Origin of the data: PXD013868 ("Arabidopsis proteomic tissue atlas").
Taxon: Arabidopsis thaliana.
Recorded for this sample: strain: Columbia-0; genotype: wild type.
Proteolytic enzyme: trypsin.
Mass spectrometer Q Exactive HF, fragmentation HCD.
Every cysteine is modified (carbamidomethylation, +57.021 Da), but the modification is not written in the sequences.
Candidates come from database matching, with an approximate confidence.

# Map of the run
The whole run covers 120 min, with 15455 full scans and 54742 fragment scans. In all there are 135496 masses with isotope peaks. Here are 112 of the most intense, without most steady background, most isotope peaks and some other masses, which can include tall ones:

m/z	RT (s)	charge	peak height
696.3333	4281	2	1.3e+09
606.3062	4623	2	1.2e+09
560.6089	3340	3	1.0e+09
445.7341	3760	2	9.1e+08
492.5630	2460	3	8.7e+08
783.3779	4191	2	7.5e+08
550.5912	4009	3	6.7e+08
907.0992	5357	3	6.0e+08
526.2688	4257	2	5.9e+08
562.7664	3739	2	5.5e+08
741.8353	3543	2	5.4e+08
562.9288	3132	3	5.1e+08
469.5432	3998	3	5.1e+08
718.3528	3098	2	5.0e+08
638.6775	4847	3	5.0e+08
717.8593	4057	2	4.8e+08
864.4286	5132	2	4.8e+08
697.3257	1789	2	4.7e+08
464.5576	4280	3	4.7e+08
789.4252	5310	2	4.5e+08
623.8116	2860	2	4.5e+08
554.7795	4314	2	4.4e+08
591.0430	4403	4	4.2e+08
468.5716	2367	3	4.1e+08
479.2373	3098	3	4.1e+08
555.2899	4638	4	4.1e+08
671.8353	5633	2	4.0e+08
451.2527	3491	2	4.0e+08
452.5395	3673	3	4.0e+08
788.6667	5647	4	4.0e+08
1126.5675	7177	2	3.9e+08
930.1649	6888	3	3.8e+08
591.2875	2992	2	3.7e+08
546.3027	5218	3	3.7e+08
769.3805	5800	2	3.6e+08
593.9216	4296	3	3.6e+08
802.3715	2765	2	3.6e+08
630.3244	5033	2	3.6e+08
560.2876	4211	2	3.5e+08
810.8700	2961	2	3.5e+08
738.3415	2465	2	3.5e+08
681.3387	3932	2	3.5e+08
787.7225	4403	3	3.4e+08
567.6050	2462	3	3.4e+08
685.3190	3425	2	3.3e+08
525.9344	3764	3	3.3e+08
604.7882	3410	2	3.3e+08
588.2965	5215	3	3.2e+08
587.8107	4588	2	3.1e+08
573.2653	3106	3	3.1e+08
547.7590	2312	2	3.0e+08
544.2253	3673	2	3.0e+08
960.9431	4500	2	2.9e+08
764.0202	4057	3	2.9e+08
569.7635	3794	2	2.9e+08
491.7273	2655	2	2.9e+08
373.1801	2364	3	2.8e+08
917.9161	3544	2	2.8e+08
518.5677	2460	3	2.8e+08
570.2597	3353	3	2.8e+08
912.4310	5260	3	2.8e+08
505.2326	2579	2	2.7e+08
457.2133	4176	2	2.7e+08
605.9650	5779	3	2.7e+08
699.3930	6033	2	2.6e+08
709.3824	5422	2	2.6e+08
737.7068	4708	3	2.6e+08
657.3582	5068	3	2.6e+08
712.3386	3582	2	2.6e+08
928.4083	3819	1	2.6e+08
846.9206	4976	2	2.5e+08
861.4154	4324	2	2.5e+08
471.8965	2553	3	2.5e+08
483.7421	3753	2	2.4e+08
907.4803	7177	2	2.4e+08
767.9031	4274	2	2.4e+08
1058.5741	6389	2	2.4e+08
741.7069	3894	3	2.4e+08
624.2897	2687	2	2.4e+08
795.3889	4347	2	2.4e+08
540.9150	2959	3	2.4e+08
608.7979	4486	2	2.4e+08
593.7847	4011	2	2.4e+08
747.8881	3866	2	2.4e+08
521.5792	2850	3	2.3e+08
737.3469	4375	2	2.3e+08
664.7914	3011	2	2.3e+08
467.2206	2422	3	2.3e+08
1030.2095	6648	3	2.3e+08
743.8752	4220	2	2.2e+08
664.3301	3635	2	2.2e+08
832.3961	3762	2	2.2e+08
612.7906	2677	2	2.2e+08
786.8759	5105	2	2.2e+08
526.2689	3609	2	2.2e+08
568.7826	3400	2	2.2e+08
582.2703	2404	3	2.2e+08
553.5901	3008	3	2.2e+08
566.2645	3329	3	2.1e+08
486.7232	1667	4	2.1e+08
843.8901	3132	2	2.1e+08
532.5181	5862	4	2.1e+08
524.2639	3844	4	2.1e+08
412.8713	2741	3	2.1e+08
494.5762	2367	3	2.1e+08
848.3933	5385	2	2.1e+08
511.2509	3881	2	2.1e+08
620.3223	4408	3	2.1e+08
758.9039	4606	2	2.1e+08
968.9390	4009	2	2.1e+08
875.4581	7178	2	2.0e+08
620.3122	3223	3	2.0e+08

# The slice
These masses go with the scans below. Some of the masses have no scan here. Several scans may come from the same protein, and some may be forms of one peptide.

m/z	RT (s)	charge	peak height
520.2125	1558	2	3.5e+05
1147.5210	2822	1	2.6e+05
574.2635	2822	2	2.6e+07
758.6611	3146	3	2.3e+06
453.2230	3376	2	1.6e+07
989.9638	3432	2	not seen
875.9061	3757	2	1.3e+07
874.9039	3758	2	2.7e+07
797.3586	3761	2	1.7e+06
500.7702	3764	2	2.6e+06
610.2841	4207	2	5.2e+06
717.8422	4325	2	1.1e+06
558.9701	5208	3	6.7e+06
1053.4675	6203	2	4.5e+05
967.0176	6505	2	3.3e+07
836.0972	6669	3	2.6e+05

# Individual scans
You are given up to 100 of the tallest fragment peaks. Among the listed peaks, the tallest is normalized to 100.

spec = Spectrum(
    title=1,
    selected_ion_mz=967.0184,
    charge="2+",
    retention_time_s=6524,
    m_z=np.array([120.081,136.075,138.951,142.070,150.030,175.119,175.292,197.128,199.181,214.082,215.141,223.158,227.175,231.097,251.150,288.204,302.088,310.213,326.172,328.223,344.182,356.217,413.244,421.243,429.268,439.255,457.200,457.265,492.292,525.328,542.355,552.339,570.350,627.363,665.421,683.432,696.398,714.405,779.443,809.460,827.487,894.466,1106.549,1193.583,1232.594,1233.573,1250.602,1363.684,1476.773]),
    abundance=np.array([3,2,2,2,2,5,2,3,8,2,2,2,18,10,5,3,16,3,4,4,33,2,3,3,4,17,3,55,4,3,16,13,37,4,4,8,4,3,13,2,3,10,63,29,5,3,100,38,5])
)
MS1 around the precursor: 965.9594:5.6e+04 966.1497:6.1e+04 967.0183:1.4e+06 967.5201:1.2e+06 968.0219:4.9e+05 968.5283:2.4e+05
Call: LITELIGSPDDSSLGFLR 0.99
Protein: Mitogen-activated protein kinase 4 (MPK4, Q39024) (or a close relative)
Peaks accounted for:
120.08  Imm-F
175.12  y1+
197.13  internal-IT-H2O
199.18  a2+
215.14  internal-IT
227.18  b2+
231.10  internal-TE
288.20  y2+
310.21  b3-H2O+
326.17  internal-ITE-H2O
328.22  b3+
344.18  internal-ITE
356.22  internal-ELI
429.27  a4+
439.26  b4-H2O+
457.27  b4+
492.29  y4+
542.36  a5+
552.34  b5-H2O+
570.35  b5+
665.42  b6-H2O+
683.43  b6+
779.44  y7+
827.49  b8+
894.47  y8+
1106.55  y10+
1193.58  y11+
1232.59  y12-H2O+
1233.57  y12-NH3+
1250.60  y12+
1363.68  y13+
1476.77  y14+

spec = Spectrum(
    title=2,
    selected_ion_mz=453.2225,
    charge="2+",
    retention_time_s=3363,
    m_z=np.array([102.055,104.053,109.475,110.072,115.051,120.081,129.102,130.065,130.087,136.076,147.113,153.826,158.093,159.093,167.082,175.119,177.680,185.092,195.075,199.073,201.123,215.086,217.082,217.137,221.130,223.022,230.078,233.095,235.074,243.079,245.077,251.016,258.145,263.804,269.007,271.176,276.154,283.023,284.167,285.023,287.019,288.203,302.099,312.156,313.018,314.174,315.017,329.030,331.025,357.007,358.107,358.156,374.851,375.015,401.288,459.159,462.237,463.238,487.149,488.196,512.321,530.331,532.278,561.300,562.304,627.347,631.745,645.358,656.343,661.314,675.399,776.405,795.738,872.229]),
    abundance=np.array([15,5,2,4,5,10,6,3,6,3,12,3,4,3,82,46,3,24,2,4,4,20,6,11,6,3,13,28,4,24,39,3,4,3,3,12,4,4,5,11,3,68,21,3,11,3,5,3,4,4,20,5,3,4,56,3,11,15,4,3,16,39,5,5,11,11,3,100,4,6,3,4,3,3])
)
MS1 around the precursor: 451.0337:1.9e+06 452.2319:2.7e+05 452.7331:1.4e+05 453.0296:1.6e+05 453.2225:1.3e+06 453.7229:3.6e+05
Call: EMDEILR 0.99
Protein: Callose synthase 9 (CALS9, Q9SFU6)
Peaks accounted for:
102.06  a1+
104.05  Imm-M
158.09  y1-NH3+
175.12  y1+
217.08  internal-DE-CO
233.10  a2+
243.08  b2-H2O+
245.08  internal-DE
271.18  y2-NH3+
288.20  y2+
314.17  y5-H2O++
358.11  b3-H2O+
401.29  y3+
487.15  b4-H2O+
512.32  y4-H2O+
530.33  y4+
627.35  y5-H2O+
645.36  y5+
776.41  y6+

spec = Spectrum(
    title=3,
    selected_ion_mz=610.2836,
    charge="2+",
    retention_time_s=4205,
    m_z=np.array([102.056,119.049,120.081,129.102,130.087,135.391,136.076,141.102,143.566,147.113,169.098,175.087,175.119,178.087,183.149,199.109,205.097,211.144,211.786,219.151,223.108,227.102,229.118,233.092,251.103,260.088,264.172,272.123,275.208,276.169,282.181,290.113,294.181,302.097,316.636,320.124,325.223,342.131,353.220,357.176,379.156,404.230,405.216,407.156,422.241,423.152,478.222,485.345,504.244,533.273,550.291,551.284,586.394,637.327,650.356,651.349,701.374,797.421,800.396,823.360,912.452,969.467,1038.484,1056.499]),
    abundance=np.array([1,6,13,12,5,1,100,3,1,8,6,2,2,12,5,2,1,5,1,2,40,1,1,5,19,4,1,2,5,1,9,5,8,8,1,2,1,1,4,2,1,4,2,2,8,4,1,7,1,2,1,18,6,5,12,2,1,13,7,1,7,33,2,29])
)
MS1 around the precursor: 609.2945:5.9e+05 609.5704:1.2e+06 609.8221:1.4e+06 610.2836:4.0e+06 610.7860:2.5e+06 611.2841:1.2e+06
Call: YSGDFVEQFK 0.99
Protein: Phosphoglucan, water dikinase, chloroplastic (GWD3, Q6ZY51)
Peaks accounted for:
102.06  Imm-E
120.08  Imm-F
129.10  y1-H2O+
130.09  y1-NH3+
136.08  Imm-Y
147.11  y1+
223.11  a2+
229.12  internal-VE
233.09  b2-H2O+
251.10  b2+
260.09  internal-SGD
276.17  y2-H2O+
290.11  b3-H2O+
294.18  y2+
320.12  internal-GDF
357.18  internal-VEQ
404.23  y3-H2O+
405.22  y3-NH3+
407.16  internal-SGDF
422.24  y3+
423.15  b4+
504.24  internal-FVEQ
533.27  y4-H2O+
551.28  y4+
650.36  y5+
797.42  y6+
912.45  y7+
969.47  y8+
1038.48  y9-H2O+
1056.50  y9+
Another precursor seems to contribute: APLAPEDEELLRDDDAVTPIKK, 4+, precursor 609.57. Ions: b2+ 169.10, y2+ 275.21, b3+ 282.18, b4+ 353.22, y4+ 485.35, y5+ 586.39

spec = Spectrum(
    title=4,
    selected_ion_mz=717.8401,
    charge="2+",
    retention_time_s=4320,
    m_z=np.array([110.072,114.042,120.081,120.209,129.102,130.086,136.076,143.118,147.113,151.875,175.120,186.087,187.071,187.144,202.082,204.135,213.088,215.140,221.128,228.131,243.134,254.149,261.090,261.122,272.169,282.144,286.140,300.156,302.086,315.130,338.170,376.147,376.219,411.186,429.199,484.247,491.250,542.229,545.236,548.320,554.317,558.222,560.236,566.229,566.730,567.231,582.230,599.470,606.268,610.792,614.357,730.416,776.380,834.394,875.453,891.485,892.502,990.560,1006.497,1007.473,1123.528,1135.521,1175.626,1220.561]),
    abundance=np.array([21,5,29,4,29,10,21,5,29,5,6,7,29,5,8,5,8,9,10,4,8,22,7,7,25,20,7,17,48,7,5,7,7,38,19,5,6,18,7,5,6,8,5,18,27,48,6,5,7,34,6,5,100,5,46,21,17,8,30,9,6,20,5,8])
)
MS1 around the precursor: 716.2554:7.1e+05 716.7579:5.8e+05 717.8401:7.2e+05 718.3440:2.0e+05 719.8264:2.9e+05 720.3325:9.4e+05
Call: EGIEMVGLDDAASK 0.99
Protein: E2F transcription factor-like E2FE (E2FE, Q8LSZ4)
Peaks accounted for:
129.10  y1-H2O+
130.09  y1-NH3+
147.11  y1+
187.07  b2+
215.14  internal-IE-CO
243.13  internal-IE
261.09  internal-EM
282.14  b3-H2O+
286.14  internal-GLD
300.16  b3+
376.22  y4+
411.19  b4-H2O+
429.20  b4+
491.25  y5+
542.23  b5-H2O+
560.24  b5+
606.27  y6+
776.38  y8+
875.45  y9+
1006.50  y10+
1135.52  y11+

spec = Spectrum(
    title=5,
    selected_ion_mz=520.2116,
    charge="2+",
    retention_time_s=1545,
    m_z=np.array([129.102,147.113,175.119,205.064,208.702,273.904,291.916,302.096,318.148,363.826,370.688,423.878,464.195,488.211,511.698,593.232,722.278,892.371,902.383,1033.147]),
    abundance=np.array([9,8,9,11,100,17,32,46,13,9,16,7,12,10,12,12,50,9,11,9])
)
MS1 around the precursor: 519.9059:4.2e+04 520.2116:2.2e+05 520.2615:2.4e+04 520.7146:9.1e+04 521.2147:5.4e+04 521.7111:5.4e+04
Call: M(ox)GLEECER 0.99
Protein: Zinc finger PHD-type domain-containing protein (C24_LOCUS11947, A0A5S9XA63)
Peaks accounted for:
175.12  y1+
205.06  b2+
318.15  b3+
464.20  y3+
488.21  p-CH4SO++
511.70  p-NH3++
593.23  y4+
722.28  y5+

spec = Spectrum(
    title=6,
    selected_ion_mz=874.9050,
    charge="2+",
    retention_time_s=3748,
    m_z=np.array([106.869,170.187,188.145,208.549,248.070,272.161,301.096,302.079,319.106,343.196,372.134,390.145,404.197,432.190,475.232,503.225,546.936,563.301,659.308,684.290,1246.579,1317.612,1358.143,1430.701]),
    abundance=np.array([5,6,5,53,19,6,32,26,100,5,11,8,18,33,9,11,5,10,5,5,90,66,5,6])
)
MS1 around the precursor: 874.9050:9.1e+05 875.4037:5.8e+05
Call: CSAIAPDDDQISSLEK 0.90
Protein: BRISC and BRCA1-A complex member 2 (MDH9.17, Q5XF81)
Peaks accounted for:
248.07  b2+
272.16  internal-SAI
301.10  b3-H2O+
319.11  b3+
343.20  internal-SAIA
404.20  a4+
432.19  b4+
475.23  a5+
503.23  b5+
563.30  y5+
659.31  y12++
1246.58  y11+
1317.61  y12+
1430.70  y13+

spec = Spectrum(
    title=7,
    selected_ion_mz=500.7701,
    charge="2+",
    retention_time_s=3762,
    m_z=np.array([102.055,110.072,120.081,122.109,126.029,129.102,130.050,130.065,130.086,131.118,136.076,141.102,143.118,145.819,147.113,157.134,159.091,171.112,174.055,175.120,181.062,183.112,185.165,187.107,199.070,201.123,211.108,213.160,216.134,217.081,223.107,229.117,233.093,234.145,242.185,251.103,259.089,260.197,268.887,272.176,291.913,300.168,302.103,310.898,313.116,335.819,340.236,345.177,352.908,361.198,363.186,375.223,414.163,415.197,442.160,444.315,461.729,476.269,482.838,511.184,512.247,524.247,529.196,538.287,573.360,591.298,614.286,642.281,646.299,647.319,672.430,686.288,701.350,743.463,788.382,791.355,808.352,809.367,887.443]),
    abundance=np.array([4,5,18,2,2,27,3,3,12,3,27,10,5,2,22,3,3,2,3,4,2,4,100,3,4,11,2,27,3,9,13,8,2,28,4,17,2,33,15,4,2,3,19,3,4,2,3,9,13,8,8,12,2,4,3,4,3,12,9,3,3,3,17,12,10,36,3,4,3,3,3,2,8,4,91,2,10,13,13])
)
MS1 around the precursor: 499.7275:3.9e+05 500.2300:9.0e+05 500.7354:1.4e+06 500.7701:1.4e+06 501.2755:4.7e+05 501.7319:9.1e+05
Call: LVSYYDLK 0.99
Protein: BRISC and BRCA1-A complex member 2 (MDH9.17, Q5XF81)
Peaks accounted for:
129.10  y1-H2O+
130.09  y1-NH3+
136.08  Imm-Y
147.11  y1+
185.17  a2+
187.11  internal-VS
201.12  internal-DL-CO
213.16  b2+
223.11  internal-SY-CO
229.12  internal-DL
233.09  internal-SY-H2O
242.19  y2-H2O+
251.10  internal-SY
260.20  y2+
375.22  y3+
414.16  internal-SYY
442.16  internal-YYD
529.20  internal-SYYD
538.29  y4+
701.35  y5+
788.38  y6+
887.44  y7+

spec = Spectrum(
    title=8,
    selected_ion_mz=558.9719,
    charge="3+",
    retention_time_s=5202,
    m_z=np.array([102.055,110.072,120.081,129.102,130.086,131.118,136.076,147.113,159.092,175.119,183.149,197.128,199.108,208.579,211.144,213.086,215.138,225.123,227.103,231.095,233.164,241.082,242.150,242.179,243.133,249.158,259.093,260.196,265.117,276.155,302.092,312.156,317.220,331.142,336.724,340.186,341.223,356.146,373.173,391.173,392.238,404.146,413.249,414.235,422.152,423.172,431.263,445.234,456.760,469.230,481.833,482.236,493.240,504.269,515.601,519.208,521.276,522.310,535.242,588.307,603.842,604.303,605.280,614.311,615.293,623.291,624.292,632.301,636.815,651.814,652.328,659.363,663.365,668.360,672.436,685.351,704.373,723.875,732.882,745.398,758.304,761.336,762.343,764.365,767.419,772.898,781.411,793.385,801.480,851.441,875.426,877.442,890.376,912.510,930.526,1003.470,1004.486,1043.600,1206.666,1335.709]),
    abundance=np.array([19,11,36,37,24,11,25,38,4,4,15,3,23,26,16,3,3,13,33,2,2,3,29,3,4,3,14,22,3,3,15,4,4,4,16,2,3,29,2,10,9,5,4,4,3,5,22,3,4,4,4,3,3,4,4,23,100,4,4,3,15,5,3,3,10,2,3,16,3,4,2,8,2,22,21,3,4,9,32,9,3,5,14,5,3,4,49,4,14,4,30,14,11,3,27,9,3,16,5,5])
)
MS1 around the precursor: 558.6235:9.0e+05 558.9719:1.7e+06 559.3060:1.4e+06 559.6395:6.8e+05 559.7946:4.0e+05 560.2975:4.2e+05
Call: LPEEYLEELKNGLK 0.99
Protein: Zinc finger PHD-type domain-containing protein (C24_LOCUS11947, A0A5S9XA63)
Peaks accounted for:
102.06  Imm-E
129.10  y1-H2O+
130.09  y1-NH3+
136.08  Imm-Y
147.11  y1+
183.15  a2+
199.11  internal-PE-CO
211.14  b2+
215.14  internal-LE-CO
225.12  internal-LE-H2O
227.10  internal-PE
241.08  internal-EE-H2O
243.13  internal-LE
259.09  internal-EE
260.20  y2+
317.22  y3+
336.72  y6++
340.19  b3+
356.15  internal-PEE
392.24  y7-H2O++
413.25  y4-H2O+
414.24  y4-NH3+
431.26  y4+
456.76  y8-H2O++
469.23  b4+
519.21  internal-PEEY
521.28  y13+++
522.31  y9++
535.24  internal-EEYL
603.84  y10++
614.31  b10-NH3++
632.30  b5+
659.36  y11-H2O++
668.36  y11++
672.44  y6+
723.88  y12-H2O++
732.88  y12++
761.34  internal-PEEYLE
772.90  y13-NH3++
781.41  y13++
801.48  y7+
912.51  y8-H2O+
930.53  y8+
1003.47  b8+
1043.60  y9+
1206.67  y10+
1335.71  y11+

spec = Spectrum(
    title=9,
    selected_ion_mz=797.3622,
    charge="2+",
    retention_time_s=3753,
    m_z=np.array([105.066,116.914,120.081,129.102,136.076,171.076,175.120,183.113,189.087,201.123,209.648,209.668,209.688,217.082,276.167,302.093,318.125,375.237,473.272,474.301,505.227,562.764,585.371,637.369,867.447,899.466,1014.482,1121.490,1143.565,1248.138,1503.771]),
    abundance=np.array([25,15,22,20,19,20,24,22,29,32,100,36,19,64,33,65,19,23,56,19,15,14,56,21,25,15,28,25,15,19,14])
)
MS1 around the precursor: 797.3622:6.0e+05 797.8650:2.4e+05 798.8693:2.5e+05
Call: SETDFM(ox)TEYVVTR 0.99
Protein: Mitogen-activated protein kinase 4 (MPK4, Q39024) (or a close relative)
Peaks accounted for:
120.08  Imm-F
136.08  Imm-Y
175.12  y1+
189.09  a2+
217.08  b2+
276.17  y2+
318.13  b3+
375.24  y3+
474.30  y4+
637.37  y5+
867.45  y7+
1014.48  y8+
1143.57  y9-H2O+

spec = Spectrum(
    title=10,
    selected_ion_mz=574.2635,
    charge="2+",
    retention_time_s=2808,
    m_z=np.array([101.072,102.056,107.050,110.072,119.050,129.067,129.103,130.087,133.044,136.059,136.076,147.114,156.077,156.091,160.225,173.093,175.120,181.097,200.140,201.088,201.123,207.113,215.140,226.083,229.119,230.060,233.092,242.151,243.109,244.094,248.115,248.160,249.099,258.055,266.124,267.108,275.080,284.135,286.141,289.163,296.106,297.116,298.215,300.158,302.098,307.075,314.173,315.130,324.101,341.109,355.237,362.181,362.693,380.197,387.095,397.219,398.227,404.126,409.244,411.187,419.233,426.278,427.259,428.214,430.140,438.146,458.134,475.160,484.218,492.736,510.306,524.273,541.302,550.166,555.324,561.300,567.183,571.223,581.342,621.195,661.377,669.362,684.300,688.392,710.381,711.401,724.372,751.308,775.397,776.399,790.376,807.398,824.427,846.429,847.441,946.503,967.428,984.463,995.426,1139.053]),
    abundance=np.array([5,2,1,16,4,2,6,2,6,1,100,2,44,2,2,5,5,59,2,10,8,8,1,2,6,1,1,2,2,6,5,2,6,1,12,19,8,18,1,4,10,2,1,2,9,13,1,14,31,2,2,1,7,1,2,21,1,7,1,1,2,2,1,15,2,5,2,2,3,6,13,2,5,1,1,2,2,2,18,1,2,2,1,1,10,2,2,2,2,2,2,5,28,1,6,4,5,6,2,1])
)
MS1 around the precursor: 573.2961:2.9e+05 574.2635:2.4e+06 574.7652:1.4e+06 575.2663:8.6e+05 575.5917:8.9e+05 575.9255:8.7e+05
Call: YCNEALLQH 0.99
Protein: BRISC and BRCA1-A complex member 2 (MDH9.17, Q5XF81)
Peaks accounted for:
101.07  Imm-Q
102.06  Imm-E
110.07  Imm-H
133.04  Imm-C(cam)
136.08  Imm-Y
156.08  y1+
173.09  internal-EA-CO
201.09  internal-EA
226.08  internal-NE-H2O
242.15  internal-LQ
244.09  internal-NE
266.12  y2-H2O+
267.11  y2-NH3+
275.08  internal-CN
284.14  y2+
296.11  a2+
298.22  internal-ALL
314.17  internal-EAL
315.13  internal-NEA
324.10  b2+
355.24  internal-LLQ
380.20  y3-NH3+
397.22  y3+
404.13  internal-CNE
427.26  internal-EALL
428.21  internal-NEAL
438.15  b3+
475.16  internal-CNEA
484.22  y8-NH3++
492.74  y8++
510.31  y4+
550.17  b4-NH3+
567.18  b4+
581.34  y5+
621.20  b5-NH3+
710.38  y6+
751.31  b6+
807.40  y7-NH3+
824.43  y7+
967.43  y8-NH3+
984.46  y8+

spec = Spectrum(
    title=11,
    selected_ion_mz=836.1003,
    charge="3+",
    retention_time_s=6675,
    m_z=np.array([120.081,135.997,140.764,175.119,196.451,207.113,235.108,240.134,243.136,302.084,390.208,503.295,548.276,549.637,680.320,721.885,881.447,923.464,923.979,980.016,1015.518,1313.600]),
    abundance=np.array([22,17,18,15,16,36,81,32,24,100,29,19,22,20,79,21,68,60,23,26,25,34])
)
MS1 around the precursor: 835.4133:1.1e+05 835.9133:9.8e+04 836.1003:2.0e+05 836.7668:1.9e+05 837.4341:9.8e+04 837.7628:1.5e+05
Call: SFIEALSLNLGRPLEADPTFCR 0.90
Protein: BRISC and BRCA1-A complex member 2 (MDH9.17, Q5XF81)
Peaks accounted for:
120.08  Imm-F
175.12  y1+
207.11  a2+
235.11  b2+
243.14  internal-IE
548.28  b5+
680.32  y5+
923.46  y16++
980.02  y17++
1015.52  y18++

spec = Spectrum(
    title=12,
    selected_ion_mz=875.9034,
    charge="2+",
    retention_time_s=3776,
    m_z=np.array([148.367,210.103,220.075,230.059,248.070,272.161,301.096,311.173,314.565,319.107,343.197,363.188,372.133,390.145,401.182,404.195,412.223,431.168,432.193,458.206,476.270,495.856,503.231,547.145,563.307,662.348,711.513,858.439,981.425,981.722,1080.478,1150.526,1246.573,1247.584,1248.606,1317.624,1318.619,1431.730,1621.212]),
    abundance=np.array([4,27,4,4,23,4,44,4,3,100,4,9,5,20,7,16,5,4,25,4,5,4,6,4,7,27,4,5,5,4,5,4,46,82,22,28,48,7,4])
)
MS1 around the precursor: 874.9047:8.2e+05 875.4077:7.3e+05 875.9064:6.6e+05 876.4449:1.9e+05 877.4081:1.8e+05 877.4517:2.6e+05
Call: CSAIAPDDDQISSLEK picked at isotope +2 0.85
Protein: BRISC and BRCA1-A complex member 2 (MDH9.17, Q5XF81)
Peaks accounted for:
220.08  a2+
230.06  b2-H2O+
248.07  b2+
272.16  internal-SAI
301.10  b3-H2O+
319.11  b3+
343.20  internal-SAIA
404.20  a4+
432.19  b4+
476.27  y4+
503.23  b5+
563.31  y5+
1246.57  y11+
1247.58  y11+ 13C
1317.62  y12+
1318.62  y12+ 13C

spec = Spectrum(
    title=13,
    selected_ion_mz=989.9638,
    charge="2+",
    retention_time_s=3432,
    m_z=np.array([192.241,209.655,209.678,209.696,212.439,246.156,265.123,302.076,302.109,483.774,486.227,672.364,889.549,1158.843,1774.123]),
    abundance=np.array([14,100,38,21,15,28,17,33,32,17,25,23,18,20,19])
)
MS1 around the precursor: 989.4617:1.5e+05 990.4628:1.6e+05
Call: KAGNDATDAEGFELSPEAR picked at isotope +1 0.60
Protein: Callose synthase 9 (CALS9, Q9SFU6), if the peptide is right
Peaks accounted for:
246.16  y2+
486.23  b5+
672.36  y6+

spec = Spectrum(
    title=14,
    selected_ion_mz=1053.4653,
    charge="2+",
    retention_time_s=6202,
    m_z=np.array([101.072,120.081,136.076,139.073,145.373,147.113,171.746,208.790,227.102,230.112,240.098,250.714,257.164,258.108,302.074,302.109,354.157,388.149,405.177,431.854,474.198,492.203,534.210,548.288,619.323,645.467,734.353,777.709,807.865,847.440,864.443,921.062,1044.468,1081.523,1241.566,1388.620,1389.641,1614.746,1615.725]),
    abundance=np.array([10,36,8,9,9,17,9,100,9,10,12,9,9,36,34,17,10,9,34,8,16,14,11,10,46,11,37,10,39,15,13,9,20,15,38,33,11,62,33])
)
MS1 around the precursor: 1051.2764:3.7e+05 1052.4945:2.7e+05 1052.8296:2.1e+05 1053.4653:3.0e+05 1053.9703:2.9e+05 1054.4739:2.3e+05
Call: QEFSPEFCSFIDACLQK 0.99
Protein: Mitogen-activated protein kinase kinase 3 (MKK3, O80396)
Peaks accounted for:
101.07  a1+
120.08  Imm-F
147.11  y1+
227.10  internal-PE
230.11  a2+
240.10  b2-H2O+
258.11  b2+
388.15  b3-NH3+
405.18  b3+
474.20  b4-H2O+
492.20  b4+
548.29  y4+
619.32  y5+
734.35  y6+
807.87  y13++
847.44  y7+
1044.47  p-H2O++
1081.52  y9+
1241.57  y10+
1388.62  y11+
1614.75  y13+

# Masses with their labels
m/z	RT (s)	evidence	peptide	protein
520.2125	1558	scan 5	M(ox)GLEECER	Zinc finger PHD-type domain-containing protein (A0A5S9XA63)
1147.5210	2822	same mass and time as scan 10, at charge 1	YCNEALLQH	MDH9.17
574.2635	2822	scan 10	YCNEALLQH	MDH9.17
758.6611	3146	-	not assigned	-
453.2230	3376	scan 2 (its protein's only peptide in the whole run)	EMDEILR	CALS9 (rests on one peptide)
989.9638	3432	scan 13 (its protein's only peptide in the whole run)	KAGNDATDAEGFELSPEAR picked at isotope +1 (uncertain)	CALS9, if the peptide is right (rests on one peptide)
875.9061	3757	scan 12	CSAIAPDDDQISSLEK picked at isotope +2	MDH9.17
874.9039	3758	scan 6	CSAIAPDDDQISSLEK	MDH9.17
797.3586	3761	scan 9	SETDFM(ox)TEYVVTR	MPK4 (or a close relative)
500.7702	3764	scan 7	LVSYYDLK	MDH9.17
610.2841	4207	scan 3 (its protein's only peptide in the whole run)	YSGDFVEQFK	GWD3 (rests on one peptide)
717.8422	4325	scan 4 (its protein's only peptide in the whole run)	EGIEMVGLDDAASK	E2FE (rests on one peptide)
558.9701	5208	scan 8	LPEEYLEELKNGLK	Zinc finger PHD-type domain-containing protein (A0A5S9XA63)
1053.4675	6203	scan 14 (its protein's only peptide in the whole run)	QEFSPEFCSFIDACLQK	MKK3 (rests on one peptide)
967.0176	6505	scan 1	LITELIGSPDDSSLGFLR	MPK4 (or a close relative)
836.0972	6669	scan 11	SFIEALSLNLGRPLEADPTFCR	MDH9.17

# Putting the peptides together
- Scans 1 and 9: 2 peptides of Mitogen-activated protein kinase 4 (MPK4, Q39024). These scans cover residues 195-207 and 255-272 of its 376 residues. Each could also come from a close relative.
- Scans 5 and 8: 2 peptides of Zinc finger PHD-type domain-containing protein (C24_LOCUS11947, A0A5S9XA63). These scans cover residues 966-979 and 1274-1281 of its 1422 residues.
- Scans 6, 7, 10, 11 and 12: 4 peptides of BRISC and BRCA1-A complex member 2 (MDH9.17, Q5XF81). These scans cover residues 86-101, 218-225, 271-292 and 374-382 of its 382 residues.